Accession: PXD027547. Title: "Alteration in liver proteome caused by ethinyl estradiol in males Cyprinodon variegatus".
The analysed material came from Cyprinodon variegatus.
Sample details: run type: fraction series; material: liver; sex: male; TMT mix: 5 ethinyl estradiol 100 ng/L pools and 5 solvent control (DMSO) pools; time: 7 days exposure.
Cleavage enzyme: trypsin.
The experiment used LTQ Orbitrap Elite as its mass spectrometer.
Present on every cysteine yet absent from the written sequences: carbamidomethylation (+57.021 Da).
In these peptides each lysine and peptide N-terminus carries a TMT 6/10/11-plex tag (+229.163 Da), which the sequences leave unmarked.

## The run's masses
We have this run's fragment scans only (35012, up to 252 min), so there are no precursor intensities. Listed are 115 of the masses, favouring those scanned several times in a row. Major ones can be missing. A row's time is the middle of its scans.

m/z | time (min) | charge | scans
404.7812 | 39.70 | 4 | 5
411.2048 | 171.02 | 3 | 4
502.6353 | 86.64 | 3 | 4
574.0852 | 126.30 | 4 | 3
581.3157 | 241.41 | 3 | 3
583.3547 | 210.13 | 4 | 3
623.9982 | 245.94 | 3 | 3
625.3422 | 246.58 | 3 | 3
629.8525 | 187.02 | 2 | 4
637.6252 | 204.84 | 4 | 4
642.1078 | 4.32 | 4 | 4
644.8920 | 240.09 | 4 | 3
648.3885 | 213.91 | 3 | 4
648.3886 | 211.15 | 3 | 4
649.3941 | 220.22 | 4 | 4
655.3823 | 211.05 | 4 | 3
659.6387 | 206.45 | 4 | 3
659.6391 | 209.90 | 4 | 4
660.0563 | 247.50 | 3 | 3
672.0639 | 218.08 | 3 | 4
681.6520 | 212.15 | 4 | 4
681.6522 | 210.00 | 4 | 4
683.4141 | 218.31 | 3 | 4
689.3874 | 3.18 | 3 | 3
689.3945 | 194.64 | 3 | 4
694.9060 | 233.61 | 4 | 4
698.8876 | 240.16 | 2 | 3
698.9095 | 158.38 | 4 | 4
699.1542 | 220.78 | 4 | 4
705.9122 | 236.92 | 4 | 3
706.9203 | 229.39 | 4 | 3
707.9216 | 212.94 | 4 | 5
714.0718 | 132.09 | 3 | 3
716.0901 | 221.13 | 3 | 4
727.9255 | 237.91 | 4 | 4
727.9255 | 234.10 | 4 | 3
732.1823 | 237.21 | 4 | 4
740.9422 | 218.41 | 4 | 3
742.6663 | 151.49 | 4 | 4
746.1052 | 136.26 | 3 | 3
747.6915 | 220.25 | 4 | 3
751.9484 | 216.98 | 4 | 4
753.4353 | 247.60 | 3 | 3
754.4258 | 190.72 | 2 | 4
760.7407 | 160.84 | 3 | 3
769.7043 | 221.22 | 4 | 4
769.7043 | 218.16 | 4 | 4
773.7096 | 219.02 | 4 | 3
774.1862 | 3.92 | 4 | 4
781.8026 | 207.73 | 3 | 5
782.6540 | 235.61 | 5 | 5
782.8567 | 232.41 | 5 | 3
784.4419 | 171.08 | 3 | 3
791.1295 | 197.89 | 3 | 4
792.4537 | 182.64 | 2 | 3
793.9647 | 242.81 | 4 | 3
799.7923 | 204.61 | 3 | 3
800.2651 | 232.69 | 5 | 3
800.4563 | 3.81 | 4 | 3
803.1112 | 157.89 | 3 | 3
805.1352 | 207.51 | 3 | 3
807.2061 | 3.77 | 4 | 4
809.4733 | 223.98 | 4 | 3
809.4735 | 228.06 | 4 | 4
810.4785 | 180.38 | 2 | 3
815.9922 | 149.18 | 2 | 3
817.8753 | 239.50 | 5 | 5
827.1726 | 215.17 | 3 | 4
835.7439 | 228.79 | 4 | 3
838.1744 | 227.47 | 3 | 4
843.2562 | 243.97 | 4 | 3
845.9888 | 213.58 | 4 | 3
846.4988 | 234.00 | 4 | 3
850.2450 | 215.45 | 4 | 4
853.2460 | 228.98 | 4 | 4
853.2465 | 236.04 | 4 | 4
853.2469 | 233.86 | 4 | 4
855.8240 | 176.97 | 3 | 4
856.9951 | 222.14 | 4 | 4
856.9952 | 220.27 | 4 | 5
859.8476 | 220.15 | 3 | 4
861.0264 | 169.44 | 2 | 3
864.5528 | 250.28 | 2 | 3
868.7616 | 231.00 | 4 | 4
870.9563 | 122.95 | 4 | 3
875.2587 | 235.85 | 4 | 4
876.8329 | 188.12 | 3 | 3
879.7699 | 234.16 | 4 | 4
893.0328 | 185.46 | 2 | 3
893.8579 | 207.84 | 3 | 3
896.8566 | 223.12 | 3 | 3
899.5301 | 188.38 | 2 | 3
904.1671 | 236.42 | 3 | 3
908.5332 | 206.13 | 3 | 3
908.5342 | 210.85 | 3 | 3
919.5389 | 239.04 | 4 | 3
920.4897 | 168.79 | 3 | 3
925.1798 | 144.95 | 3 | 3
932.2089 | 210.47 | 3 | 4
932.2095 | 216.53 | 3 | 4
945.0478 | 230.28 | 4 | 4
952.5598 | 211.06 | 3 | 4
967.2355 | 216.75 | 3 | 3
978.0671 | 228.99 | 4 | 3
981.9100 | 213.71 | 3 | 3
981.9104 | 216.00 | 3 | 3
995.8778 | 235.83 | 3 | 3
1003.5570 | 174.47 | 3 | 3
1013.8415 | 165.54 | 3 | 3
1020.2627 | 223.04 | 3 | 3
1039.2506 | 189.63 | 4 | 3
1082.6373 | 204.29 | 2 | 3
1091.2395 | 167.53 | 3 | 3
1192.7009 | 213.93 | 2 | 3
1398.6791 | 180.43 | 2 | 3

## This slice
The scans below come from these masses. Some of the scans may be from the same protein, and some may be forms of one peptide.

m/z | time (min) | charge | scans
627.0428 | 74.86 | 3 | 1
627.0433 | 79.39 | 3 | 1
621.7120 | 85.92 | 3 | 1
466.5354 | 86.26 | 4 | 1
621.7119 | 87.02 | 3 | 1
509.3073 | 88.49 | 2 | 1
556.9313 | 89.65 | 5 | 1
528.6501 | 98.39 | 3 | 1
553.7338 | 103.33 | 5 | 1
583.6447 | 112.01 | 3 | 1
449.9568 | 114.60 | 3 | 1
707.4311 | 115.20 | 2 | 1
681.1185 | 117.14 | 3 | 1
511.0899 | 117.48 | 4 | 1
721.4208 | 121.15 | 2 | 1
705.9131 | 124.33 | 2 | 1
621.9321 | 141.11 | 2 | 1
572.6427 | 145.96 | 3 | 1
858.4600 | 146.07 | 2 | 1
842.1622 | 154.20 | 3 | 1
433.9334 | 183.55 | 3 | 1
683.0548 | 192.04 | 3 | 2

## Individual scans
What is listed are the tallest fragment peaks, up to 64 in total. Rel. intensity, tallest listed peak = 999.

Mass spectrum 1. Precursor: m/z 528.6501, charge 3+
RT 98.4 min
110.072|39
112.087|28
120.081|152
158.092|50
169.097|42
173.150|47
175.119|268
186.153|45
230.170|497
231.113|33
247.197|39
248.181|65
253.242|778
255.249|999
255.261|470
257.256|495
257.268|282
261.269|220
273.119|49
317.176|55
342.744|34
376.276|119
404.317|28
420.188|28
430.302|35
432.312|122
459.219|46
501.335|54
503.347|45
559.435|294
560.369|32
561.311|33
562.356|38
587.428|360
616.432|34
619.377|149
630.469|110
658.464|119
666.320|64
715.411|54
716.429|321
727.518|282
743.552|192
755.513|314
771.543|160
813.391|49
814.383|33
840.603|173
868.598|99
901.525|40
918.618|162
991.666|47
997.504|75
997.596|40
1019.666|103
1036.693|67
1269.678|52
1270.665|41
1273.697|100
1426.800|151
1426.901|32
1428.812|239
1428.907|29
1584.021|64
Putative peptide: KAIFTQFDR
Est. probability: 0.99
Interpreted peaks:
110.072|39 <?>
112.087|28 <Imm-R-NH3>
120.081|152 <Imm-F>
158.092|50 <y1-NH3>
169.097|42 <?>
173.150|47 <?>
175.119|268 <y1>
186.153|45 <?>
230.170|497 <cleaved tag>
231.113|33 <?>
247.197|39 <?>
248.181|65 <?>
253.242|778 <?>
255.249|999 <?>
255.261|470 <?>
257.256|495 <?>
257.268|282 <?>
261.269|220 <?>
273.119|49 <y2-NH3>
317.176|55 <?>
342.744|34 <?>
376.276|119 <?>
404.317|28 <?>
420.188|28 <y3-NH3>
430.302|35 <?>
432.312|122 <?>
459.219|46 <?>
501.335|54 <b5-H2O^2>
503.347|45 <?>
559.435|294 <a1>
560.369|32 <?>
561.311|33 <?>
562.356|38 <?>
587.428|360 <b1>
616.432|34 <?>
619.377|149 <?>
630.469|110 <a2>
658.464|119 <b2>
666.320|64 <y5>
715.411|54 <?>
716.429|321 <?>
727.518|282 <?>
743.552|192 <a3>
755.513|314 <?>
771.543|160 <b3>
813.391|49 <y6>
814.383|33 <?>
840.603|173 <?>
868.598|99 <?>
901.525|40 <?>
918.618|162 <b4>
991.666|47 <a5>
997.504|75 <y8>
997.596|40 <?>
1019.666|103 <b5>
1036.693|67 <?>
1269.678|52 <?>
1270.665|41 <?>
1273.697|100 <?>
1426.800|151 <?>
1426.901|32 <?>
1428.812|239 <?>
1428.907|29 <?>
1584.021|64 <?>

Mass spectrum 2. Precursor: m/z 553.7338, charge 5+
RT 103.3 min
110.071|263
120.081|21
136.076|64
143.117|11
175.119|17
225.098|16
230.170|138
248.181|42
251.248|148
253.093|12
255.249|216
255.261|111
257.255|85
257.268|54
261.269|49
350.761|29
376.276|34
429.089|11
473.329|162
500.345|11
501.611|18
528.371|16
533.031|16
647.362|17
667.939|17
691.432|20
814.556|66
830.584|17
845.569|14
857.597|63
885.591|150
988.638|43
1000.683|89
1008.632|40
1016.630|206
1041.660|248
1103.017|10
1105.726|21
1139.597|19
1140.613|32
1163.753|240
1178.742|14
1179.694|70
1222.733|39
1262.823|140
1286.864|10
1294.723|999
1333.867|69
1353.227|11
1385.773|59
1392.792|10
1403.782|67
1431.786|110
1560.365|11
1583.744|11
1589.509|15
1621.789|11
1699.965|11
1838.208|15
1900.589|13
Putative peptide: KLNAMYDHAVYGLKPK
Est. probability: 0.99
Interpreted peaks:
110.071|263 <Imm-H>
120.081|21 <?>
136.076|64 <Imm-Y>
143.117|11 <?>
175.119|17 <?>
225.098|16 <int DH-CO>
230.170|138 <cleaved tag>
248.181|42 <?>
251.248|148 <?>
253.093|12 <int DH>
255.249|216 <?>
255.261|111 <?>
257.255|85 <?>
257.268|54 <?>
261.269|49 <?>
350.761|29 <b2^2>
376.276|34 <y1>
429.089|11 <?>
473.329|162 <y2>
500.345|11 <?>
501.611|18 <b9^3>
528.371|16 <int GLK>
533.031|16 <?>
647.362|17 <?>
667.939|17 <?>
691.432|20 <int YGLK>
814.556|66 <b3>
830.584|17 <y3>
845.569|14 <?>
857.597|63 <a4>
885.591|150 <b4>
988.638|43 <a5>
1000.683|89 <y5>
1008.632|40 <?>
1016.630|206 <b5>
1041.660|248 <?>
1103.017|10 <?>
1105.726|21 <?>
1139.597|19 <?>
1140.613|32 <?>
1163.753|240 <y6>
1178.742|14 <?>
1179.694|70 <b6>
1222.733|39 <?>
1262.823|140 <y7>
1286.864|10 <?>
1294.723|999 <b7>
1333.867|69 <y8>
1353.227|11 <?>
1385.773|59 <?>
1392.792|10 <?>
1403.782|67 <a8>
1431.786|110 <b8>
1560.365|11 <?>
1583.744|11 <?>
1589.509|15 <?>
1621.789|11 <?>
1699.965|11 <?>
1838.208|15 <?>
1900.589|13 <?>

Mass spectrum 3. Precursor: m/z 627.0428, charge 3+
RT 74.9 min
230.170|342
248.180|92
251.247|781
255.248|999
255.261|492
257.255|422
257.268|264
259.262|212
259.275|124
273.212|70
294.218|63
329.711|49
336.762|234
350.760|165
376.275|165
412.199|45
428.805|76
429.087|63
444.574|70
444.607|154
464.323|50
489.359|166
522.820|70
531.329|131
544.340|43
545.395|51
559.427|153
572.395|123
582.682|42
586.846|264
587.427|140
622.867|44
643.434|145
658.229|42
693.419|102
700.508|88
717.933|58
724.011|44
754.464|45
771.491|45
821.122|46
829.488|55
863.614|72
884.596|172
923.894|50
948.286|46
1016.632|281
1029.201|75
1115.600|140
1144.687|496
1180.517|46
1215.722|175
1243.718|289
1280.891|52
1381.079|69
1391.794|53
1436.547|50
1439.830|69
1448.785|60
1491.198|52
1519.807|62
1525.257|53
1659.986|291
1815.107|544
Putative peptide: KLPSCQAM[+15.9949]IK
Est. probability: 0.99
Interpreted peaks:
230.170|342 <cleaved tag>
248.180|92 <?>
251.247|781 <?>
255.248|999 <?>
255.261|492 <?>
257.255|422 <?>
257.268|264 <?>
259.262|212 <?>
259.275|124 <?>
273.212|70 <?>
294.218|63 <b1^2>
329.711|49 <?>
336.762|234 <?>
350.760|165 <b2^2>
376.275|165 <y1>
412.199|45 <?>
428.805|76 <?>
429.087|63 <?>
444.574|70 <?>
444.607|154 <?>
464.323|50 <?>
489.359|166 <y2>
522.820|70 <b5^2>
531.329|131 <?>
544.340|43 <?>
545.395|51 <?>
559.427|153 <a1>
572.395|123 <y3-CH4SO>
582.682|42 <?>
586.846|264 <b6^2>
587.427|140 <b1>
622.867|44 <?>
643.434|145 <y4-CH4SO>
658.229|42 <?>
693.419|102 <?>
700.508|88 <b2>
717.933|58 <?>
724.011|44 <?>
754.464|45 <?>
771.491|45 <y5-CH4SO>
821.122|46 <?>
829.488|55 <?>
863.614|72 <?>
884.596|172 <b4>
923.894|50 <?>
948.286|46 <?>
1016.632|281 <?>
1029.201|75 <?>
1115.600|140 <y8-CH4SO>
1144.687|496 <?>
1180.517|46 <?>
1215.722|175 <a7>
1243.718|289 <b7>
1280.891|52 <?>
1381.079|69 <?>
1391.794|53 <?>
1436.547|50 <?>
1439.830|69 <?>
1448.785|60 <?>
1491.198|52 <?>
1519.807|62 <?>
1525.257|53 <?>
1659.986|291 <?>
1815.107|544 <?>

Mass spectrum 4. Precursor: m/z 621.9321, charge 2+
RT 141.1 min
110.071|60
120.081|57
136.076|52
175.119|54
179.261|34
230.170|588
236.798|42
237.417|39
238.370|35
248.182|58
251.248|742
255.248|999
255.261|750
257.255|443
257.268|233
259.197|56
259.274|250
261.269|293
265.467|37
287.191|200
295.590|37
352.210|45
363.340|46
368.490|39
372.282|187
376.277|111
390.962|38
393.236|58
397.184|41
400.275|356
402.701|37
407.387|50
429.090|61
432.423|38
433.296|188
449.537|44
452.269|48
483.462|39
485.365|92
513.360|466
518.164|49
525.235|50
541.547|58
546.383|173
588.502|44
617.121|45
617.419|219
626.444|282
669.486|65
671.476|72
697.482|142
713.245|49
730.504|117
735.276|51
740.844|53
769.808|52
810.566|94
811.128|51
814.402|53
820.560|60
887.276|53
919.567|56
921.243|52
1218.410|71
Putative peptide: GLLLALGK
Est. probability: 0.99
Interpreted peaks:
110.071|60 <?>
120.081|57 <?>
136.076|52 <?>
175.119|54 <?>
179.261|34 <?>
230.170|588 <cleaved tag>
236.798|42 <?>
237.417|39 <?>
238.370|35 <?>
248.182|58 <?>
251.248|742 <?>
255.248|999 <?>
255.261|750 <?>
257.255|443 <?>
257.268|233 <?>
259.197|56 <a1>
259.274|250 <?>
261.269|293 <?>
265.467|37 <?>
287.191|200 <b1>
295.590|37 <?>
352.210|45 <?>
363.340|46 <?>
368.490|39 <?>
372.282|187 <a2>
376.277|111 <y1>
390.962|38 <?>
393.236|58 <?>
397.184|41 <?>
400.275|356 <b2>
402.701|37 <?>
407.387|50 <?>
429.090|61 <?>
432.423|38 <?>
433.296|188 <y2>
449.537|44 <?>
452.269|48 <?>
483.462|39 <?>
485.365|92 <a3>
513.360|466 <b3>
518.164|49 <?>
525.235|50 <?>
541.547|58 <?>
546.383|173 <y3>
588.502|44 <?>
617.121|45 <?>
617.419|219 <y4>
626.444|282 <b4>
669.486|65 <a5>
671.476|72 <?>
697.482|142 <b5>
713.245|49 <?>
730.504|117 <y5>
735.276|51 <?>
740.844|53 <?>
769.808|52 <?>
810.566|94 <b6>
811.128|51 <?>
814.402|53 <?>
820.560|60 <?>
887.276|53 <?>
919.567|56 <?>
921.243|52 <?>
1218.410|71 <?>

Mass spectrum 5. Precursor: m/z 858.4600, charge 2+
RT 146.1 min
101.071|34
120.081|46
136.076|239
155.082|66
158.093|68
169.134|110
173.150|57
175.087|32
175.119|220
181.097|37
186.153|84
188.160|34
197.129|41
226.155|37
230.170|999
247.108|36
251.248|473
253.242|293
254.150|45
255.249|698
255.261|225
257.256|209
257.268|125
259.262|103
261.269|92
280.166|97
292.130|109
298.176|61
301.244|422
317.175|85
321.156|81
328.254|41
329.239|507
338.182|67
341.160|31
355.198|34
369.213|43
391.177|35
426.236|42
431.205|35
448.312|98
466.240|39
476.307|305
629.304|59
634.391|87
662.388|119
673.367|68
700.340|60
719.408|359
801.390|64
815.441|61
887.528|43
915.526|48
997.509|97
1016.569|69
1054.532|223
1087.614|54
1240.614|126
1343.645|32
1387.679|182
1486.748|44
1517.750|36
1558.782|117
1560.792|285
Putative peptide: VFWGPVTAYQYR
Est. probability: 0.99
Interpreted peaks:
101.071|34 <Imm-Q>
120.081|46 <Imm-F>
136.076|239 <Imm-Y>
155.082|66 <int GP>
158.093|68 <y1-NH3>
169.134|110 <int PV-CO>
173.150|57 <?>
175.087|32 <?>
175.119|220 <y1>
181.097|37 <?>
186.153|84 <?>
188.160|34 <?>
197.129|41 <int PV>
226.155|37 <?>
230.170|999 <cleaved tag>
247.108|36 <?>
251.248|473 <?>
253.242|293 <?>
254.150|45 <int GPV>
255.249|698 <?>
255.261|225 <?>
257.256|209 <?>
257.268|125 <?>
259.262|103 <?>
261.269|92 <?>
280.166|97 <int PVT-H2O>
292.130|109 <int YQ>
298.176|61 <int PVT>
301.244|422 <a1>
317.175|85 <?>
321.156|81 <y2-NH3>
328.254|41 <?>
329.239|507 <b1>
338.182|67 <y2>
341.160|31 <int WGP>
355.198|34 <int GPVT>
369.213|43 <int PVTA>
391.177|35 <int FWG>
426.236|42 <?>
431.205|35 <?>
448.312|98 <a2>
466.240|39 <y3>
476.307|305 <b2>
629.304|59 <y4>
634.391|87 <a3>
662.388|119 <b3>
673.367|68 <?>
700.340|60 <y5>
719.408|359 <b4>
801.390|64 <y6>
815.441|61 <?>
887.528|43 <a6>
915.526|48 <b6>
997.509|97 <y8>
1016.569|69 <b7>
1054.532|223 <y9>
1087.614|54 <b8>
1240.614|126 <y10>
1343.645|32 <?>
1387.679|182 <y11>
1486.748|44 <?>
1517.750|36 <?>
1558.782|117 <?>
1560.792|285 <?>

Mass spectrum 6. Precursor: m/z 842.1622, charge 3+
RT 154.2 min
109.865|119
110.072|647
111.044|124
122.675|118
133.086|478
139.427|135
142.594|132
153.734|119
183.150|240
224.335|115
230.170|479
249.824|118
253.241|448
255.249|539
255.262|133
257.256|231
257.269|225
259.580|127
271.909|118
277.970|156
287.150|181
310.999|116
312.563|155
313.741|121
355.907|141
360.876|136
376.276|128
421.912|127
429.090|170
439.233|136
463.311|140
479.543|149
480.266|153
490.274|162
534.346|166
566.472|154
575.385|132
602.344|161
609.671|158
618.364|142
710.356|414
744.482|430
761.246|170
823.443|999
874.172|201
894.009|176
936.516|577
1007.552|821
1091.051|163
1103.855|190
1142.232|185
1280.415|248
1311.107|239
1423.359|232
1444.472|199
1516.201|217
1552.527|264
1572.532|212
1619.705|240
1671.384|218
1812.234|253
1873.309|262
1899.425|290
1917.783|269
Putative peptide: SYTELIAHLNPIAQPLASK
Est. probability: 0.90
Interpreted peaks:
109.865|119 <?>
110.072|647 <Imm-H>
111.044|124 <?>
122.675|118 <?>
133.086|478 <?>
139.427|135 <?>
142.594|132 <?>
153.734|119 <?>
183.150|240 <?>
224.335|115 <?>
230.170|479 <cleaved tag>
249.824|118 <?>
253.241|448 <?>
255.249|539 <?>
255.262|133 <?>
257.256|231 <?>
257.269|225 <?>
259.580|127 <?>
271.909|118 <?>
277.970|156 <?>
287.150|181 <?>
310.999|116 <?>
312.563|155 <?>
313.741|121 <?>
355.907|141 <?>
360.876|136 <?>
376.276|128 <y1>
421.912|127 <?>
429.090|170 <?>
439.233|136 <?>
463.311|140 <y2>
479.543|149 <?>
480.266|153 <b2>
490.274|162 <?>
534.346|166 <y3>
566.472|154 <?>
575.385|132 <?>
602.344|161 <?>
609.671|158 <?>
618.364|142 <?>
710.356|414 <b4>
744.482|430 <y5>
761.246|170 <?>
823.443|999 <b5>
874.172|201 <?>
894.009|176 <?>
936.516|577 <b6>
1007.552|821 <?>
1091.051|163 <?>
1103.855|190 <?>
1142.232|185 <?>
1280.415|248 <?>
1311.107|239 <?>
1423.359|232 <?>
1444.472|199 <?>
1516.201|217 <?>
1552.527|264 <?>
1572.532|212 <?>
1619.705|240 <?>
1671.384|218 <?>
1812.234|253 <?>
1873.309|262 <?>
1899.425|290 <?>
1917.783|269 <?>

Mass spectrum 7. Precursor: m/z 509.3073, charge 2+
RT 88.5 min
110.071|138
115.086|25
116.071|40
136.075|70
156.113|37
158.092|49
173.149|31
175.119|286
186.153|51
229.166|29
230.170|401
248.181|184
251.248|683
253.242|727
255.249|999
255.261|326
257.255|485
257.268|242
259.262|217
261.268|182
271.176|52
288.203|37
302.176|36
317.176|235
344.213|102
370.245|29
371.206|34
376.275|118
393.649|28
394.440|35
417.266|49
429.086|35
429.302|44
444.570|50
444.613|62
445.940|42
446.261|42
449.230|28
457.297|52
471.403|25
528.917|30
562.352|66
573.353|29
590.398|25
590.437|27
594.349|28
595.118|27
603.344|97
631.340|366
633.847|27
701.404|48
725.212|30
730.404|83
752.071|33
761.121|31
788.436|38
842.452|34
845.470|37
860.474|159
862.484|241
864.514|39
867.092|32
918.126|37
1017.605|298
Putative peptide: SGAWVIR
Est. probability: 0.80
Interpreted peaks:
110.071|138 <?>
115.086|25 <?>
116.071|40 <?>
136.075|70 <?>
156.113|37 <?>
158.092|49 <y1-NH3>
173.149|31 <?>
175.119|286 <y1>
186.153|51 <?>
229.166|29 <?>
230.170|401 <cleaved tag>
248.181|184 <?>
251.248|683 <?>
253.242|727 <?>
255.249|999 <?>
255.261|326 <?>
257.255|485 <?>
257.268|242 <?>
259.262|217 <?>
261.268|182 <?>
271.176|52 <y2-NH3>
288.203|37 <y2>
302.176|36 <?>
317.176|235 <?>
344.213|102 <?>
370.245|29 <y3-NH3>
371.206|34 <?>
376.275|118 <?>
393.649|28 <?>
394.440|35 <?>
417.266|49 <a3>
429.086|35 <?>
429.302|44 <?>
444.570|50 <?>
444.613|62 <?>
445.940|42 <?>
446.261|42 <?>
449.230|28 <?>
457.297|52 <?>
471.403|25 <?>
528.917|30 <?>
562.352|66 <?>
573.353|29 <y4>
590.398|25 <?>
590.437|27 <?>
594.349|28 <?>
595.118|27 <?>
603.344|97 <a4>
631.340|366 <b4>
633.847|27 <?>
701.404|48 <y6>
725.212|30 <?>
730.404|83 <b5>
752.071|33 <?>
761.121|31 <?>
788.436|38 <?>
842.452|34 <?>
845.470|37 <?>
860.474|159 <?>
862.484|241 <?>
864.514|39 <?>
867.092|32 <?>
918.126|37 <?>
1017.605|298 <parent>

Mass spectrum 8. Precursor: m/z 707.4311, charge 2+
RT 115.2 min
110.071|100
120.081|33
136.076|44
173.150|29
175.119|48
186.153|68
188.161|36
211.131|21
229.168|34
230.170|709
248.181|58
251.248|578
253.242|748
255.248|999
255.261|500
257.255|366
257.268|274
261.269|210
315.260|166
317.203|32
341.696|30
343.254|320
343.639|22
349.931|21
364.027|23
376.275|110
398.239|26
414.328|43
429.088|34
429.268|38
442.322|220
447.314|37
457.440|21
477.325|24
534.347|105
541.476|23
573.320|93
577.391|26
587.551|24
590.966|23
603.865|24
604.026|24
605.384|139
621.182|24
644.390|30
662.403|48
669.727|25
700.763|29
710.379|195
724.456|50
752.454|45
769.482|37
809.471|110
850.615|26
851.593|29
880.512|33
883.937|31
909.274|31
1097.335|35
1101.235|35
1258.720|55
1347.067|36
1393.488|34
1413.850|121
Putative peptide: LVYFQGTK
Est. probability: 0.99
Interpreted peaks:
110.071|100 <?>
120.081|33 <Imm-F>
136.076|44 <Imm-Y>
173.150|29 <?>
175.119|48 <?>
186.153|68 <?>
188.161|36 <?>
211.131|21 <?>
229.168|34 <?>
230.170|709 <cleaved tag>
248.181|58 <?>
251.248|578 <?>
253.242|748 <?>
255.248|999 <?>
255.261|500 <?>
257.255|366 <?>
257.268|274 <?>
261.269|210 <?>
315.260|166 <a1>
317.203|32 <?>
341.696|30 <?>
343.254|320 <b1>
343.639|22 <?>
349.931|21 <?>
364.027|23 <?>
376.275|110 <y1>
398.239|26 <?>
414.328|43 <a2>
429.088|34 <?>
429.268|38 <?>
442.322|220 <b2>
447.314|37 <?>
457.440|21 <?>
477.325|24 <y2>
534.347|105 <y3>
541.476|23 <?>
573.320|93 <?>
577.391|26 <a3>
587.551|24 <?>
590.966|23 <?>
603.865|24 <?>
604.026|24 <?>
605.384|139 <b3>
621.182|24 <?>
644.390|30 <y4-H2O>
662.403|48 <y4>
669.727|25 <?>
700.763|29 <?>
710.379|195 <?>
724.456|50 <a4>
752.454|45 <b4>
769.482|37 <?>
809.471|110 <y5>
850.615|26 <?>
851.593|29 <?>
880.512|33 <b5>
883.937|31 <?>
909.274|31 <?>
1097.335|35 <?>
1101.235|35 <?>
1258.720|55 <?>
1347.067|36 <?>
1393.488|34 <?>
1413.850|121 <parent>

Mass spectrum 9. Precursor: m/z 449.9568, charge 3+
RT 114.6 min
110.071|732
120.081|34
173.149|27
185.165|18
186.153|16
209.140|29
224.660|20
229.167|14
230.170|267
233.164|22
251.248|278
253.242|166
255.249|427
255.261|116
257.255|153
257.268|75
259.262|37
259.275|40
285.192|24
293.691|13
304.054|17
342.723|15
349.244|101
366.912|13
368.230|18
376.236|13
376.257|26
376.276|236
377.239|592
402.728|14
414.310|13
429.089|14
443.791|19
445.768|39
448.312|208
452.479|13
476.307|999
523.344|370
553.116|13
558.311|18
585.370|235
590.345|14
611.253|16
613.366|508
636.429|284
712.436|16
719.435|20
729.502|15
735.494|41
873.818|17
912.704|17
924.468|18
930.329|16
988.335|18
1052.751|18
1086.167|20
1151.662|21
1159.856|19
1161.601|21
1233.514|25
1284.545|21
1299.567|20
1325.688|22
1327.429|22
Putative peptide: FVHVLFK
Est. probability: 0.99
Interpreted peaks:
110.071|732 <Imm-H>
120.081|34 <Imm-F>
173.149|27 <?>
185.165|18 <?>
186.153|16 <?>
209.140|29 <?>
224.660|20 <?>
229.167|14 <?>
230.170|267 <cleaved tag>
233.164|22 <?>
251.248|278 <?>
253.242|166 <?>
255.249|427 <?>
255.261|116 <?>
257.255|153 <?>
257.268|75 <?>
259.262|37 <?>
259.275|40 <?>
285.192|24 <?>
293.691|13 <?>
304.054|17 <?>
342.723|15 <?>
349.244|101 <a1>
366.912|13 <?>
368.230|18 <?>
376.236|13 <?>
376.257|26 <?>
376.276|236 <y1>
377.239|592 <b1>
402.728|14 <?>
414.310|13 <?>
429.089|14 <?>
443.791|19 <?>
445.768|39 <?>
448.312|208 <a2>
452.479|13 <?>
476.307|999 <b2>
523.344|370 <y2>
553.116|13 <?>
558.311|18 <?>
585.370|235 <a3>
590.345|14 <?>
611.253|16 <?>
613.366|508 <b3>
636.429|284 <y3>
712.436|16 <b4>
719.435|20 <?>
729.502|15 <?>
735.494|41 <y4>
873.818|17 <?>
912.704|17 <?>
924.468|18 <?>
930.329|16 <?>
988.335|18 <?>
1052.751|18 <?>
1086.167|20 <?>
1151.662|21 <?>
1159.856|19 <?>
1161.601|21 <?>
1233.514|25 <?>
1284.545|21 <?>
1299.567|20 <?>
1325.688|22 <?>
1327.429|22 <?>

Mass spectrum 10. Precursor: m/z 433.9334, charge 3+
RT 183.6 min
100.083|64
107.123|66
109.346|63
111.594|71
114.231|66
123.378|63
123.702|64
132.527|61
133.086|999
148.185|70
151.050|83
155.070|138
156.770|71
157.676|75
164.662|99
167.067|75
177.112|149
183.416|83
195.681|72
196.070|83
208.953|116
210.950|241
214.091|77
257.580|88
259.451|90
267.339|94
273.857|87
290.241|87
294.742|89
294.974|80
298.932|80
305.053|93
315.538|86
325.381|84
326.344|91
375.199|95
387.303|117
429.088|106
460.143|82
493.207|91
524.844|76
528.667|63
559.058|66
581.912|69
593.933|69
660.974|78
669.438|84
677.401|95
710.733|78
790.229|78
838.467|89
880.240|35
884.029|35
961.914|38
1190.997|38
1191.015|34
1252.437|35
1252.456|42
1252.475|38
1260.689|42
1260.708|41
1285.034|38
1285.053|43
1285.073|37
Putative peptide: unknown

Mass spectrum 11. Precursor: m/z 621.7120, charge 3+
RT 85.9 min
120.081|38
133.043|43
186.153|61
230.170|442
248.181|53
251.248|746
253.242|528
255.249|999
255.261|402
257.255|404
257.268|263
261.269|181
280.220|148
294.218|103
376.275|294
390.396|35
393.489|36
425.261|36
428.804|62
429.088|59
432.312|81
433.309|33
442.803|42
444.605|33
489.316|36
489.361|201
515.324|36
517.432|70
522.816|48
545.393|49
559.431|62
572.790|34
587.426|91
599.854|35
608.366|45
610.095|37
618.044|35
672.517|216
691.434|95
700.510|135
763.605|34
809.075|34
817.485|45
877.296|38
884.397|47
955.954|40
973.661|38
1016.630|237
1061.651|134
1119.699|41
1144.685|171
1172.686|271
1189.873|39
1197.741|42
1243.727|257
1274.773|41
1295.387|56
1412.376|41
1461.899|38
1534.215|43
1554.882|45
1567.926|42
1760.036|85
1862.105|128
Against scan 3, this peptide measures about 15.99 Da lighter. Recurring here: scan 3's b1, b1^2, b2, b5^2, b7, y1 and y2.
Putative peptide: KLPSCQAMIK
Est. probability: 0.99
Interpreted peaks:
120.081|38 <?>
133.043|43 <Imm-C(cam)>
186.153|61 <?>
230.170|442 <cleaved tag>
248.181|53 <?>
251.248|746 <?>
253.242|528 <?>
255.249|999 <?>
255.261|402 <?>
257.255|404 <?>
257.268|263 <?>
261.269|181 <?>
280.220|148 <?>
294.218|103 <b1^2>
376.275|294 <y1>
390.396|35 <?>
393.489|36 <?>
425.261|36 <?>
428.804|62 <?>
429.088|59 <?>
432.312|81 <?>
433.309|33 <?>
442.803|42 <b4^2>
444.605|33 <?>
489.316|36 <?>
489.361|201 <y2>
515.324|36 <?>
517.432|70 <?>
522.816|48 <b5^2>
545.393|49 <?>
559.431|62 <a1>
572.790|34 <?>
587.426|91 <b1>
599.854|35 <?>
608.366|45 <?>
610.095|37 <?>
618.044|35 <?>
672.517|216 <a2>
691.434|95 <y4>
700.510|135 <b2>
763.605|34 <?>
809.075|34 <?>
817.485|45 <?>
877.296|38 <?>
884.397|47 <?>
955.954|40 <?>
973.661|38 <?>
1016.630|237 <?>
1061.651|134 <?>
1119.699|41 <?>
1144.685|171 <a6>
1172.686|271 <b6>
1189.873|39 <?>
1197.741|42 <?>
1243.727|257 <b7>
1274.773|41 <?>
1295.387|56 <?>
1412.376|41 <?>
1461.899|38 <?>
1534.215|43 <?>
1554.882|45 <?>
1567.926|42 <?>
1760.036|85 <?>
1862.105|128 <?>

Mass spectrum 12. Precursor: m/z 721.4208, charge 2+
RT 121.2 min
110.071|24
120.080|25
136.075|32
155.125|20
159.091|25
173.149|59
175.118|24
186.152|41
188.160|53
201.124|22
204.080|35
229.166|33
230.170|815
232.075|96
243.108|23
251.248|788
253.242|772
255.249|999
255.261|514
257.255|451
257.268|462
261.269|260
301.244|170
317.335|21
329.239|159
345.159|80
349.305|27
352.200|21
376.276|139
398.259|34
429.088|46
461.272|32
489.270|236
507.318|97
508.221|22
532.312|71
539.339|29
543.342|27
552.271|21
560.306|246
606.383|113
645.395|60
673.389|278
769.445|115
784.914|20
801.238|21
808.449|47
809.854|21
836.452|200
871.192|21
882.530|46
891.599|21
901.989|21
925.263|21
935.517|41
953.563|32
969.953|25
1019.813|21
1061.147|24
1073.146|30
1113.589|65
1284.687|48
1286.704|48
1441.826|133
Putative peptide: VCALYVMK
Est. probability: 0.99
Interpreted peaks:
110.071|24 <?>
120.080|25 <?>
136.075|32 <Imm-Y>
155.125|20 <?>
159.091|25 <?>
173.149|59 <?>
175.118|24 <?>
186.152|41 <?>
188.160|53 <?>
201.124|22 <?>
204.080|35 <?>
229.166|33 <?>
230.170|815 <cleaved tag>
232.075|96 <?>
243.108|23 <?>
251.248|788 <?>
253.242|772 <?>
255.249|999 <?>
255.261|514 <?>
257.255|451 <?>
257.268|462 <?>
261.269|260 <?>
301.244|170 <a1>
317.335|21 <?>
329.239|159 <b1>
345.159|80 <int CAL>
349.305|27 <?>
352.200|21 <?>
376.276|139 <y1>
398.259|34 <?>
429.088|46 <?>
461.272|32 <a2>
489.270|236 <b2>
507.318|97 <y2>
508.221|22 <int CALY>
532.312|71 <a3>
539.339|29 <?>
543.342|27 <?>
552.271|21 <?>
560.306|246 <b3>
606.383|113 <y3>
645.395|60 <a4>
673.389|278 <b4>
769.445|115 <y4>
784.914|20 <?>
801.238|21 <?>
808.449|47 <?>
809.854|21 <?>
836.452|200 <b5>
871.192|21 <?>
882.530|46 <y5>
891.599|21 <?>
901.989|21 <?>
925.263|21 <?>
935.517|41 <b6>
953.563|32 <y6>
969.953|25 <?>
1019.813|21 <?>
1061.147|24 <?>
1073.146|30 <?>
1113.589|65 <y7>
1284.687|48 <?>
1286.704|48 <?>
1441.826|133 <parent>

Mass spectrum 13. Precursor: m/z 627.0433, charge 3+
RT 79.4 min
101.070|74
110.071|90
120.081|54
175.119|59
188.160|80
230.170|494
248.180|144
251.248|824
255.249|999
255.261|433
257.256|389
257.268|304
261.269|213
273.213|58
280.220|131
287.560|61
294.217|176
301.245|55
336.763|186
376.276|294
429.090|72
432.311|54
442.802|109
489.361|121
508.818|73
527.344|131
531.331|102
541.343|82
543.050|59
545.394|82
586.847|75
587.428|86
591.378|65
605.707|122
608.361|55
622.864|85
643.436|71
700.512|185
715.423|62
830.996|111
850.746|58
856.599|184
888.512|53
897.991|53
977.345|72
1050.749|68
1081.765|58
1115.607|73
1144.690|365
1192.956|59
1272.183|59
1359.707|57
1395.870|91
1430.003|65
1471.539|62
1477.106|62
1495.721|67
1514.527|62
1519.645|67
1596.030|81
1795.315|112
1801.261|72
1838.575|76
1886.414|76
The same precursor as scan 3, but 5 min later. Recurring here: scan 3's b1, b1^2, b2, b6^2, y1 and y2.
Putative peptide: KLPSCQAM[+15.9949]IK
Est. probability: 0.90
Interpreted peaks:
101.070|74 <Imm-Q>
110.071|90 <?>
120.081|54 <?>
175.119|59 <?>
188.160|80 <?>
230.170|494 <cleaved tag>
248.180|144 <?>
251.248|824 <?>
255.249|999 <?>
255.261|433 <?>
257.256|389 <?>
257.268|304 <?>
261.269|213 <?>
273.213|58 <?>
280.220|131 <?>
287.560|61 <?>
294.217|176 <b1^2>
301.245|55 <?>
336.763|186 <?>
376.276|294 <y1>
429.090|72 <?>
432.311|54 <?>
442.802|109 <b4^2>
489.361|121 <y2>
508.818|73 <?>
527.344|131 <?>
531.331|102 <?>
541.343|82 <?>
543.050|59 <?>
545.394|82 <?>
586.847|75 <b6^2>
587.428|86 <b1>
591.378|65 <?>
605.707|122 <parent-CH4SO^3>
608.361|55 <?>
622.864|85 <?>
643.436|71 <y4-CH4SO>
700.512|185 <b2>
715.423|62 <?>
830.996|111 <?>
850.746|58 <?>
856.599|184 <?>
888.512|53 <?>
897.991|53 <?>
977.345|72 <?>
1050.749|68 <?>
1081.765|58 <?>
1115.607|73 <y8-CH4SO>
1144.690|365 <?>
1192.956|59 <?>
1272.183|59 <?>
1359.707|57 <?>
1395.870|91 <?>
1430.003|65 <?>
1471.539|62 <?>
1477.106|62 <?>
1495.721|67 <?>
1514.527|62 <?>
1519.645|67 <?>
1596.030|81 <?>
1795.315|112 <?>
1801.261|72 <?>
1838.575|76 <?>
1886.414|76 <?>

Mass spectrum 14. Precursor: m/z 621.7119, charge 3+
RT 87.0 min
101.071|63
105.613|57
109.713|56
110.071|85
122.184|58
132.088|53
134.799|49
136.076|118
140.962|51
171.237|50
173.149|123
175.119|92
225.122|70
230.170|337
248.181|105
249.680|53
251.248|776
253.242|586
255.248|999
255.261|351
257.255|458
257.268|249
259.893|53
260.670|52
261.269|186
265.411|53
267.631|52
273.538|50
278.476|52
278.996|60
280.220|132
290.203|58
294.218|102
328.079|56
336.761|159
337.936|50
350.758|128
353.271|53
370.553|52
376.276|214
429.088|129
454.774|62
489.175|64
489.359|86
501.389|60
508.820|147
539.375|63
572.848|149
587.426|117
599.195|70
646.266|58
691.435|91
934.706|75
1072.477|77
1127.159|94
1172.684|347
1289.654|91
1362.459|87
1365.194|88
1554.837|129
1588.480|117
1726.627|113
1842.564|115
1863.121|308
Same precursor as scan 11. The peaks in common include that scan's b1, b1^2, b6, y1, y2 and y4.
Putative peptide: KLPSCQAMIK
Est. probability: 0.90
Interpreted peaks:
101.071|63 <Imm-Q>
105.613|57 <?>
109.713|56 <?>
110.071|85 <?>
122.184|58 <?>
132.088|53 <?>
134.799|49 <?>
136.076|118 <?>
140.962|51 <?>
171.237|50 <?>
173.149|123 <?>
175.119|92 <?>
225.122|70 <?>
230.170|337 <cleaved tag>
248.181|105 <?>
249.680|53 <?>
251.248|776 <?>
253.242|586 <?>
255.248|999 <?>
255.261|351 <?>
257.255|458 <?>
257.268|249 <?>
259.893|53 <?>
260.670|52 <?>
261.269|186 <?>
265.411|53 <?>
267.631|52 <?>
273.538|50 <?>
278.476|52 <?>
278.996|60 <?>
280.220|132 <?>
290.203|58 <?>
294.218|102 <b1^2>
328.079|56 <?>
336.761|159 <?>
337.936|50 <?>
350.758|128 <b2^2>
353.271|53 <?>
370.553|52 <?>
376.276|214 <y1>
429.088|129 <?>
454.774|62 <?>
489.175|64 <?>
489.359|86 <y2>
501.389|60 <?>
508.820|147 <?>
539.375|63 <?>
572.848|149 <?>
587.426|117 <b1>
599.195|70 <?>
646.266|58 <?>
691.435|91 <y4>
934.706|75 <?>
1072.477|77 <?>
1127.159|94 <?>
1172.684|347 <b6>
1289.654|91 <?>
1362.459|87 <?>
1365.194|88 <?>
1554.837|129 <?>
1588.480|117 <?>
1726.627|113 <?>
1842.564|115 <?>
1863.121|308 <parent>

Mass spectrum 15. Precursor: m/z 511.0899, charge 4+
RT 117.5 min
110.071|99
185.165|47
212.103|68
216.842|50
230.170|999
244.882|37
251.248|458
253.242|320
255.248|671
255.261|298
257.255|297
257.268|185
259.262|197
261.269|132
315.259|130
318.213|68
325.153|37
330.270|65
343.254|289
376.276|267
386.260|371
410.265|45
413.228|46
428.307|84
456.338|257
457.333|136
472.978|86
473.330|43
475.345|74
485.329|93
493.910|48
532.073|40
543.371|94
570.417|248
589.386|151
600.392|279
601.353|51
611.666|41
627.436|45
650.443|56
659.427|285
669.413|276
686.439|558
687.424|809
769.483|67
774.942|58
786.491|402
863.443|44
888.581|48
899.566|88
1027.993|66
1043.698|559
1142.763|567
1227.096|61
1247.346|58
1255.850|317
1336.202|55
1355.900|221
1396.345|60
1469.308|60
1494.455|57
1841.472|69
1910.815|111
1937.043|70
Putative peptide: ILSGSVLVKPNVK
Est. probability: 0.90
Could also be: ILSGSVVIKPNVK 0.10
The evidence is split between these peptides.
Interpreted peaks (first sequence):
110.071|99 <?>
185.165|47 <?>
212.103|68 <int PN>
216.842|50 <?>
230.170|999 <cleaved tag>
244.882|37 <?>
251.248|458 <?>
253.242|320 <?>
255.248|671 <?>
255.261|298 <?>
257.255|297 <?>
257.268|185 <?>
259.262|197 <?>
261.269|132 <?>
315.259|130 <a1>
318.213|68 <?>
325.153|37 <?>
330.270|65 <?>
343.254|289 <b1>
376.276|267 <y1>
386.260|371 <?>
410.265|45 <?>
413.228|46 <?>
428.307|84 <?>
456.338|257 <b2>
457.333|136 <y2-H2O>
472.978|86 <?>
473.330|43 <?>
475.345|74 <y2>
485.329|93 <?>
493.910|48 <?>
532.073|40 <?>
543.371|94 <b3>
570.417|248 <int LVK>
589.386|151 <y3>
600.392|279 <b4>
601.353|51 <?>
611.666|41 <?>
627.436|45 <?>
650.443|56 <?>
659.427|285 <a5>
669.413|276 <b5-H2O>
686.439|558 <y4>
687.424|809 <b5>
769.483|67 <?>
774.942|58 <?>
786.491|402 <b6>
863.443|44 <?>
888.581|48 <?>
899.566|88 <?>
1027.993|66 <?>
1043.698|559 <y5>
1142.763|567 <y6>
1227.096|61 <?>
1247.346|58 <?>
1255.850|317 <y7>
1336.202|55 <?>
1355.900|221 <b9>
1396.345|60 <?>
1469.308|60 <?>
1494.455|57 <?>
1841.472|69 <?>
1910.815|111 <?>
1937.043|70 <?>

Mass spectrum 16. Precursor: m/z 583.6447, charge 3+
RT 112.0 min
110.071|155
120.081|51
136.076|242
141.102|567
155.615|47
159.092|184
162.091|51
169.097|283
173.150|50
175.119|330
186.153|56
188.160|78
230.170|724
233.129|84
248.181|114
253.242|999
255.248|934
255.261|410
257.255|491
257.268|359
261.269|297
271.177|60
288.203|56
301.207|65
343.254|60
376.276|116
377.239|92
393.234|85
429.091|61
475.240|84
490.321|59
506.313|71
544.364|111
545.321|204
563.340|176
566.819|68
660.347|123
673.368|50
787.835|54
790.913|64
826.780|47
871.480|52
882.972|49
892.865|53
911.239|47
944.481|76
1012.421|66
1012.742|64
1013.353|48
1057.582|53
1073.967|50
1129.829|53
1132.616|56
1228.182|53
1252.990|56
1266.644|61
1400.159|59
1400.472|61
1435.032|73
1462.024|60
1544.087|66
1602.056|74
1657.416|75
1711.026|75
Putative peptide: no reliable match

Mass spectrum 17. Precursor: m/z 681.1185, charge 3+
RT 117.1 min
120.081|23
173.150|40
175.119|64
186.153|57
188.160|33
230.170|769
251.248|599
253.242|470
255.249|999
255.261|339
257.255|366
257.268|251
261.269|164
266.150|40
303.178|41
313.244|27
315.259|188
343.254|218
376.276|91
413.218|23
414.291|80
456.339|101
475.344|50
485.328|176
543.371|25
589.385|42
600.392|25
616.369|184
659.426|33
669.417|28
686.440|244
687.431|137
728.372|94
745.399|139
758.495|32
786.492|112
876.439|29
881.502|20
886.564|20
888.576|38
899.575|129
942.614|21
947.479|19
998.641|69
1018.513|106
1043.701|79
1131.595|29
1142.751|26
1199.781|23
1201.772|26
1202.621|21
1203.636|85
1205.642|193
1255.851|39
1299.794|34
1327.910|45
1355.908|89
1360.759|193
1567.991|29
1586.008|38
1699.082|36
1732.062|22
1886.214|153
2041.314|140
Same neutral mass as scan 15, in a different charge state and at about the same time. Recurring here: that scan's b6, b9, y1, y2, y3, y4, y5 and y7.
Putative peptide: ILSGSVLVKPNVK
Est. probability: 0.99
Interpreted peaks:
120.081|23 <?>
173.150|40 <?>
175.119|64 <?>
186.153|57 <?>
188.160|33 <?>
230.170|769 <cleaved tag>
251.248|599 <?>
253.242|470 <?>
255.249|999 <?>
255.261|339 <?>
257.255|366 <?>
257.268|251 <?>
261.269|164 <?>
266.150|40 <?>
303.178|41 <?>
313.244|27 <?>
315.259|188 <a1>
343.254|218 <b1>
376.276|91 <y1>
413.218|23 <?>
414.291|80 <?>
456.339|101 <b2>
475.344|50 <y2>
485.328|176 <?>
543.371|25 <b3>
589.385|42 <y3>
600.392|25 <b4>
616.369|184 <?>
659.426|33 <?>
669.417|28 <b5-H2O>
686.440|244 <y4>
687.431|137 <?>
728.372|94 <?>
745.399|139 <?>
758.495|32 <a6>
786.492|112 <b6>
876.439|29 <?>
881.502|20 <?>
886.564|20 <?>
888.576|38 <?>
899.575|129 <b7>
942.614|21 <?>
947.479|19 <?>
998.641|69 <b8>
1018.513|106 <?>
1043.701|79 <y5>
1131.595|29 <?>
1142.751|26 <?>
1199.781|23 <?>
1201.772|26 <?>
1202.621|21 <?>
1203.636|85 <?>
1205.642|193 <?>
1255.851|39 <y7>
1299.794|34 <?>
1327.910|45 <a9>
1355.908|89 <b9>
1360.759|193 <?>
1567.991|29 <y11-H2O>
1586.008|38 <y11>
1699.082|36 <y12>
1732.062|22 <?>
1886.214|153 <?>
2041.314|140 <?>
Likely also present: LAAMPPAFGTR (2+), giving y1 175.119, b2 414.291, b3 485.328, b4 616.369, y7 745.399, y8 876.439, y9 947.479, y10 1018.513

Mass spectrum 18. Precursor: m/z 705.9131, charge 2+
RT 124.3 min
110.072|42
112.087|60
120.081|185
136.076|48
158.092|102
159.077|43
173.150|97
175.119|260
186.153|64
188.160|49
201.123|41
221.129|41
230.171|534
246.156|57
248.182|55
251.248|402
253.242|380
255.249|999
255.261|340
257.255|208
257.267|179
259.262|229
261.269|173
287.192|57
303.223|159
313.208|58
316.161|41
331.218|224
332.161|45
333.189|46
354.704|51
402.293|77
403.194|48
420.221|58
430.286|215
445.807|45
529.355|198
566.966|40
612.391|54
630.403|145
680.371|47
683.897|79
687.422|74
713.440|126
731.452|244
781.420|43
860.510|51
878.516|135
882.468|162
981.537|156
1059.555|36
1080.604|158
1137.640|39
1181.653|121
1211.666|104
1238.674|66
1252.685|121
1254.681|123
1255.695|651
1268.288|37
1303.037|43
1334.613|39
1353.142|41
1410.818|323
Putative peptide: TVVTTFLSSAR
Est. probability: 0.99
Interpreted peaks:
110.072|42 <?>
112.087|60 <Imm-R-NH3>
120.081|185 <Imm-F>
136.076|48 <?>
158.092|102 <y1-NH3>
159.077|43 <?>
173.150|97 <?>
175.119|260 <y1>
186.153|64 <?>
188.160|49 <?>
201.123|41 <?>
221.129|41 <?>
230.171|534 <cleaved tag>
246.156|57 <y2>
248.182|55 <?>
251.248|402 <?>
253.242|380 <?>
255.249|999 <?>
255.261|340 <?>
257.255|208 <?>
257.267|179 <?>
259.262|229 <?>
261.269|173 <?>
287.192|57 <?>
303.223|159 <a1>
313.208|58 <?>
316.161|41 <y3-NH3>
331.218|224 <b1>
332.161|45 <?>
333.189|46 <y3>
354.704|51 <?>
402.293|77 <a2>
403.194|48 <y4-NH3>
420.221|58 <y4>
430.286|215 <b2>
445.807|45 <?>
529.355|198 <b3>
566.966|40 <?>
612.391|54 <b4-H2O>
630.403|145 <b4>
680.371|47 <y6>
683.897|79 <?>
687.422|74 <?>
713.440|126 <b5-H2O>
731.452|244 <b5>
781.420|43 <y7>
860.510|51 <b6-H2O>
878.516|135 <b6>
882.468|162 <y8>
981.537|156 <y9>
1059.555|36 <?>
1080.604|158 <y10>
1137.640|39 <?>
1181.653|121 <?>
1211.666|104 <?>
1238.674|66 <?>
1252.685|121 <?>
1254.681|123 <?>
1255.695|651 <?>
1268.288|37 <?>
1303.037|43 <?>
1334.613|39 <?>
1353.142|41 <?>
1410.818|323 <parent>

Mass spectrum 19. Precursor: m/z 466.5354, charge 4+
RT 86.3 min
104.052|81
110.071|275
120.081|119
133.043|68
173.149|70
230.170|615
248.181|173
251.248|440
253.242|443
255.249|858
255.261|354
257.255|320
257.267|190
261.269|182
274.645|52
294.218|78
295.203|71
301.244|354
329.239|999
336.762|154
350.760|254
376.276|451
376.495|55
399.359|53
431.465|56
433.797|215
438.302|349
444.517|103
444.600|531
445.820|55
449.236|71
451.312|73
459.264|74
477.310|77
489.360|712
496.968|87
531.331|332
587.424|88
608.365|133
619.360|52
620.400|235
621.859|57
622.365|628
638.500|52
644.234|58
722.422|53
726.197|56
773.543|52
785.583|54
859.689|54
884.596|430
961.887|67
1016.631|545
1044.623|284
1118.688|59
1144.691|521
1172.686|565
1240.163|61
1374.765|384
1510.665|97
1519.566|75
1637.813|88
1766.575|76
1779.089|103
The same neutral mass as scan 14, at another charge. Shared peaks include that scan's b1, b1^2, b2^2, b6, y1 and y2.
Putative peptide: KLPSCQAMIK
Est. probability: 0.99
Interpreted peaks:
104.052|81 <Imm-M>
110.071|275 <?>
120.081|119 <?>
133.043|68 <Imm-C(cam)>
173.149|70 <?>
230.170|615 <cleaved tag>
248.181|173 <?>
251.248|440 <?>
253.242|443 <?>
255.249|858 <?>
255.261|354 <?>
257.255|320 <?>
257.267|190 <?>
261.269|182 <?>
274.645|52 <?>
294.218|78 <b1^2>
295.203|71 <?>
301.244|354 <?>
329.239|999 <?>
336.762|154 <?>
350.760|254 <b2^2>
376.276|451 <y1>
376.495|55 <?>
399.359|53 <?>
431.465|56 <?>
433.797|215 <b4-H2O^2>
438.302|349 <?>
444.517|103 <?>
444.600|531 <?>
445.820|55 <?>
449.236|71 <?>
451.312|73 <?>
459.264|74 <?>
477.310|77 <?>
489.360|712 <y2>
496.968|87 <?>
531.331|332 <?>
587.424|88 <b1>
608.365|133 <?>
619.360|52 <?>
620.400|235 <y3>
621.859|57 <?>
622.365|628 <b7^2>
638.500|52 <?>
644.234|58 <?>
722.422|53 <?>
726.197|56 <?>
773.543|52 <?>
785.583|54 <?>
859.689|54 <?>
884.596|430 <b4>
961.887|67 <?>
1016.631|545 <a5>
1044.623|284 <b5>
1118.688|59 <?>
1144.691|521 <a6>
1172.686|565 <b6>
1240.163|61 <?>
1374.765|384 <b8>
1510.665|97 <?>
1519.566|75 <?>
1637.813|88 <?>
1766.575|76 <?>
1779.089|103 <?>

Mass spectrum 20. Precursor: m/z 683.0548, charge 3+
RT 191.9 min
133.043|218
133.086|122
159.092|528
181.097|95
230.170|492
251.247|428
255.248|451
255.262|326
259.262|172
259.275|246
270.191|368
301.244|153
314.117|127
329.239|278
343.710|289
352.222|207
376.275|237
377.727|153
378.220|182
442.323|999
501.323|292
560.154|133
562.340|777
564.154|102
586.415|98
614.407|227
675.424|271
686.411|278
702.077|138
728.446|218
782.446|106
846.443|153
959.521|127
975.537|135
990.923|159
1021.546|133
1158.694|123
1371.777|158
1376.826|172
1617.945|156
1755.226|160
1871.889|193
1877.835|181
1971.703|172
Putative peptide: VLPM[+15.9949]CLLNWLGEK
Est. probability: 0.99
Interpreted peaks:
133.043|218 <Imm-C(cam)>
133.086|122 <?>
159.092|528 <Imm-W>
181.097|95 <?>
230.170|492 <cleaved tag>
251.247|428 <?>
255.248|451 <?>
255.262|326 <?>
259.262|172 <?>
259.275|246 <?>
270.191|368 <?>
301.244|153 <a1>
314.117|127 <?>
329.239|278 <b1>
343.710|289 <?>
352.222|207 <?>
376.275|237 <y1>
377.727|153 <?>
378.220|182 <?>
442.323|999 <b2>
501.323|292 <?>
560.154|133 <?>
562.340|777 <y3>
564.154|102 <?>
586.415|98 <?>
614.407|227 <?>
675.424|271 <y4>
686.411|278 <b4>
702.077|138 <?>
728.446|218 <?>
782.446|106 <b5-CH4SO>
846.443|153 <b5>
959.521|127 <b6>
975.537|135 <y6>
990.923|159 <?>
1021.546|133 <?>
1158.694|123 <?>
1371.777|158 <?>
1376.826|172 <?>
1617.945|156 <?>
1755.226|160 <?>
1871.889|193 <?>
1877.835|181 <?>
1971.703|172 <?>

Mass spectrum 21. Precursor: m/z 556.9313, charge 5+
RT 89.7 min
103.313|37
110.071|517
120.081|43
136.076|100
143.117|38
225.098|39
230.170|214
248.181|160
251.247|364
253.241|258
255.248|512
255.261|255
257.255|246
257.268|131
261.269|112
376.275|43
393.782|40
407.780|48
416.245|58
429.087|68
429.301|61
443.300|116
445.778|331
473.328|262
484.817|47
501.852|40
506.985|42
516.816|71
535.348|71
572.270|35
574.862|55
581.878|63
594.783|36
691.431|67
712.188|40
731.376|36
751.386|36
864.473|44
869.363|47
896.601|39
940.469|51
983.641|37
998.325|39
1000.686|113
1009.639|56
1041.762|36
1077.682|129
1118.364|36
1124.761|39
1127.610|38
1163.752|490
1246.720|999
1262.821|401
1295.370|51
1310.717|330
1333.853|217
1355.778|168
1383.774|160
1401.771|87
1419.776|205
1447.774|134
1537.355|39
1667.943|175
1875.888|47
Relative to scan 2, this peptide measures about 15.99 Da heavier. Shared peaks include scan 2's y1, y2, y5, y6, y7 and y8. Moved by the same mass: scan 2's b7 to 1310.717, b8 to 1447.774.
Putative peptide: KLNAM[+15.9949]YDHAVYGLKPK
Est. probability: 0.99
Interpreted peaks:
103.313|37 <?>
110.071|517 <Imm-H>
120.081|43 <?>
136.076|100 <Imm-Y>
143.117|38 <?>
225.098|39 <?>
230.170|214 <cleaved tag>
248.181|160 <?>
251.247|364 <?>
253.241|258 <?>
255.248|512 <?>
255.261|255 <?>
257.255|246 <?>
257.268|131 <?>
261.269|112 <?>
376.275|43 <y1>
393.782|40 <?>
407.780|48 <b3^2>
416.245|58 <?>
429.087|68 <?>
429.301|61 <?>
443.300|116 <b4^2>
445.778|331 <?>
473.328|262 <y2>
484.817|47 <?>
501.852|40 <?>
506.985|42 <?>
516.816|71 <b5^2>
535.348|71 <?>
572.270|35 <?>
574.862|55 <?>
581.878|63 <?>
594.783|36 <?>
691.431|67 <int YGLK>
712.188|40 <?>
731.376|36 <?>
751.386|36 <?>
864.473|44 <?>
869.363|47 <?>
896.601|39 <?>
940.469|51 <?>
983.641|37 <?>
998.325|39 <?>
1000.686|113 <y5>
1009.639|56 <?>
1041.762|36 <?>
1077.682|129 <?>
1118.364|36 <?>
1124.761|39 <?>
1127.610|38 <?>
1163.752|490 <y6>
1246.720|999 <b7-CH4SO>
1262.821|401 <y7>
1295.370|51 <?>
1310.717|330 <b7>
1333.853|217 <y8>
1355.778|168 <?>
1383.774|160 <b8-CH4SO>
1401.771|87 <?>
1419.776|205 <a8>
1447.774|134 <b8>
1537.355|39 <?>
1667.943|175 <?>
1875.888|47 <?>

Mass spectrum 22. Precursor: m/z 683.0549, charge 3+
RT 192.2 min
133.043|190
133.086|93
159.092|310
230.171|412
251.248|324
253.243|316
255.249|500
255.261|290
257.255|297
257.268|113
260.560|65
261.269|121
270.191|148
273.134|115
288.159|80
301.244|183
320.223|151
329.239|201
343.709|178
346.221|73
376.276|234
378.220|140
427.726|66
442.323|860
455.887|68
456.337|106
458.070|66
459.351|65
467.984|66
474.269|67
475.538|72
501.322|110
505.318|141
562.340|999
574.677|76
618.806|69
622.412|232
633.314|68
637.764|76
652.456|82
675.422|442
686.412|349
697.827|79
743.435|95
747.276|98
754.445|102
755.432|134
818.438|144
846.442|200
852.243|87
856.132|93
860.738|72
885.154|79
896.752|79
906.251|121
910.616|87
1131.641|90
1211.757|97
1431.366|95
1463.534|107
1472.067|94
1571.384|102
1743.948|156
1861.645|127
The same precursor as scan 20 and at about the same time. Recurring here: that scan's b1, b2, b4, b5, y1, y3 and y4.
Putative peptide: VLPM[+15.9949]CLLNWLGEK
Est. probability: 0.99
Interpreted peaks:
133.043|190 <Imm-C(cam)>
133.086|93 <?>
159.092|310 <Imm-W>
230.171|412 <cleaved tag>
251.248|324 <?>
253.243|316 <?>
255.249|500 <?>
255.261|290 <?>
257.255|297 <?>
257.268|113 <?>
260.560|65 <?>
261.269|121 <?>
270.191|148 <?>
273.134|115 <?>
288.159|80 <?>
301.244|183 <a1>
320.223|151 <?>
329.239|201 <b1>
343.709|178 <?>
346.221|73 <?>
376.276|234 <y1>
378.220|140 <?>
427.726|66 <?>
442.323|860 <b2>
455.887|68 <?>
456.337|106 <?>
458.070|66 <?>
459.351|65 <?>
467.984|66 <?>
474.269|67 <?>
475.538|72 <?>
501.322|110 <?>
505.318|141 <y2>
562.340|999 <y3>
574.677|76 <?>
618.806|69 <?>
622.412|232 <b4-CH4SO>
633.314|68 <?>
637.764|76 <?>
652.456|82 <?>
675.422|442 <y4>
686.412|349 <b4>
697.827|79 <?>
743.435|95 <?>
747.276|98 <?>
754.445|102 <?>
755.432|134 <?>
818.438|144 <?>
846.442|200 <b5>
852.243|87 <?>
856.132|93 <?>
860.738|72 <?>
885.154|79 <?>
896.752|79 <?>
906.251|121 <?>
910.616|87 <?>
1131.641|90 <?>
1211.757|97 <?>
1431.366|95 <?>
1463.534|107 <?>
1472.067|94 <?>
1571.384|102 <?>
1743.948|156 <?>
1861.645|127 <?>

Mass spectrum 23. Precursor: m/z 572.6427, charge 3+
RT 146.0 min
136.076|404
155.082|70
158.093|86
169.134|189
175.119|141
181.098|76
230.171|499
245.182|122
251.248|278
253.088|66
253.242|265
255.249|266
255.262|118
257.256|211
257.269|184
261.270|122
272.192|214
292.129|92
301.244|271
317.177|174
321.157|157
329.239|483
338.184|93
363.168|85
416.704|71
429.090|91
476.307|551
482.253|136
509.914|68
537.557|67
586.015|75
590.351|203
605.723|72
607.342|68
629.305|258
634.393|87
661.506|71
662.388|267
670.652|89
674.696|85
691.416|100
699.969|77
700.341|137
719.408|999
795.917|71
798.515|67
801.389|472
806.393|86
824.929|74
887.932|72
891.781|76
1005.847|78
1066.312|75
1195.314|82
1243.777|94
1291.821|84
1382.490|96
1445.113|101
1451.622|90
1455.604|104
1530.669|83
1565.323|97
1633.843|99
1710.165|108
Same neutral mass as scan 5, in a different charge state and at about the same time. Recurring here: scan 5's b2, b3, b4, y1, y2, y4, y5 and y6.
Putative peptide: VFWGPVTAYQYR
Est. probability: 0.99
Interpreted peaks:
136.076|404 <Imm-Y>
155.082|70 <int GP>
158.093|86 <y1-NH3>
169.134|189 <?>
175.119|141 <y1>
181.098|76 <?>
230.171|499 <cleaved tag>
245.182|122 <?>
251.248|278 <?>
253.088|66 <?>
253.242|265 <?>
255.249|266 <?>
255.262|118 <?>
257.256|211 <?>
257.269|184 <?>
261.270|122 <?>
272.192|214 <?>
292.129|92 <int YQ>
301.244|271 <a1>
317.177|174 <?>
321.157|157 <y2-NH3>
329.239|483 <b1>
338.184|93 <y2>
363.168|85 <int AYQ>
416.704|71 <?>
429.090|91 <?>
476.307|551 <b2>
482.253|136 <?>
509.914|68 <?>
537.557|67 <?>
586.015|75 <?>
590.351|203 <?>
605.723|72 <?>
607.342|68 <?>
629.305|258 <y4>
634.393|87 <a3>
661.506|71 <?>
662.388|267 <b3>
670.652|89 <?>
674.696|85 <?>
691.416|100 <a4>
699.969|77 <?>
700.341|137 <y5>
719.408|999 <b4>
795.917|71 <?>
798.515|67 <?>
801.389|472 <y6>
806.393|86 <?>
824.929|74 <?>
887.932|72 <?>
891.781|76 <?>
1005.847|78 <?>
1066.312|75 <?>
1195.314|82 <?>
1243.777|94 <?>
1291.821|84 <?>
1382.490|96 <?>
1445.113|101 <?>
1451.622|90 <?>
1455.604|104 <?>
1530.669|83 <?>
1565.323|97 <?>
1633.843|99 <?>
1710.165|108 <?>

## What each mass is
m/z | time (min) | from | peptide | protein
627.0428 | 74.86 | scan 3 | KLPSCQAM[+15.9949]IK | Flavin-containing monooxygenase (A0A3Q2DPN1)
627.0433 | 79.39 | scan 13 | KLPSCQAM[+15.9949]IK | Flavin-containing monooxygenase (A0A3Q2DPN1)
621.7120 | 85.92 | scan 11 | KLPSCQAMIK | Flavin-containing monooxygenase (A0A3Q2DPN1)
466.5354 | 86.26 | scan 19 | KLPSCQAMIK | Flavin-containing monooxygenase (A0A3Q2DPN1)
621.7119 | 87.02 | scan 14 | KLPSCQAMIK | Flavin-containing monooxygenase (A0A3Q2DPN1)
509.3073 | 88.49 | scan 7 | SGAWVIR (uncertain) | Flavin-containing monooxygenase (A0A3Q2DPN1), if the peptide is right
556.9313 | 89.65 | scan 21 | KLNAM[+15.9949]YDHAVYGLKPK | Flavin-containing monooxygenase (A0A3Q2DPN1)
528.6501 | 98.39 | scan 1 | KAIFTQFDR | Flavin-containing monooxygenase (A0A3Q2DPN1)
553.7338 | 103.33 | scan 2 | KLNAMYDHAVYGLKPK | Flavin-containing monooxygenase (A0A3Q2DPN1)
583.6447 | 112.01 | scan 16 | unknown | -
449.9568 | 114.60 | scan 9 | FVHVLFK | Flavin-containing monooxygenase (A0A3Q2DPN1)
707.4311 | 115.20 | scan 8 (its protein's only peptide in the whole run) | LVYFQGTK | dipeptidyl-peptidase IV (A0A3Q2ED32) (rests on one peptide)
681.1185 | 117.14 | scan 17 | ILSGSVLVKPNVK | Flavin-containing monooxygenase (A0A3Q2DPN1)
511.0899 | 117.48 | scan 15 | ILSGSVLVKPNVK | Flavin-containing monooxygenase (A0A3Q2DPN1)
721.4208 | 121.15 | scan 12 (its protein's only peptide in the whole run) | VCALYVMK | Malectin (A0A3Q2DXQ0) (rests on one peptide)
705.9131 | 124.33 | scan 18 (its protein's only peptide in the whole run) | TVVTTFLSSAR | Protein S100-A16-like (A0A3Q2EJV8) (rests on one peptide)
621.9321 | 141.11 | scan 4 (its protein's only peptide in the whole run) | GLLLALGK | NACHT, LRR and PYD domains-containing protein 12-like (A0A3Q2D2C2) (rests on one peptide)
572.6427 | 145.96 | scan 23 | VFWGPVTAYQYR | Flavin-containing monooxygenase (A0A3Q2DPN1)
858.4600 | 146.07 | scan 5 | VFWGPVTAYQYR | Flavin-containing monooxygenase (A0A3Q2DPN1)
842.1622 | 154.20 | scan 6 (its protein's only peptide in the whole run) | SYTELIAHLNPIAQPLASK | H/ACA ribonucleoprotein complex subunit 2 (A0A3Q2DRT6) (rests on one peptide)
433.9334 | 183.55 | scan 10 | unknown | -
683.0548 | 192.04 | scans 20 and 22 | VLPM[+15.9949]CLLNWLGEK | Flavin-containing monooxygenase (A0A3Q2DPN1)

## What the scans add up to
- Scans 1, 2, 3, 5, 9, 11, 13, 14, 15, 17, 19, 20, 21, 22 and 23: 7 peptides of Flavin-containing monooxygenase (A0A3Q2DPN1). These scans cover residues 195-230, 248-260, 354-363, 419-430 and 442-450 of its 507 residues. Scan 7 may belong here too.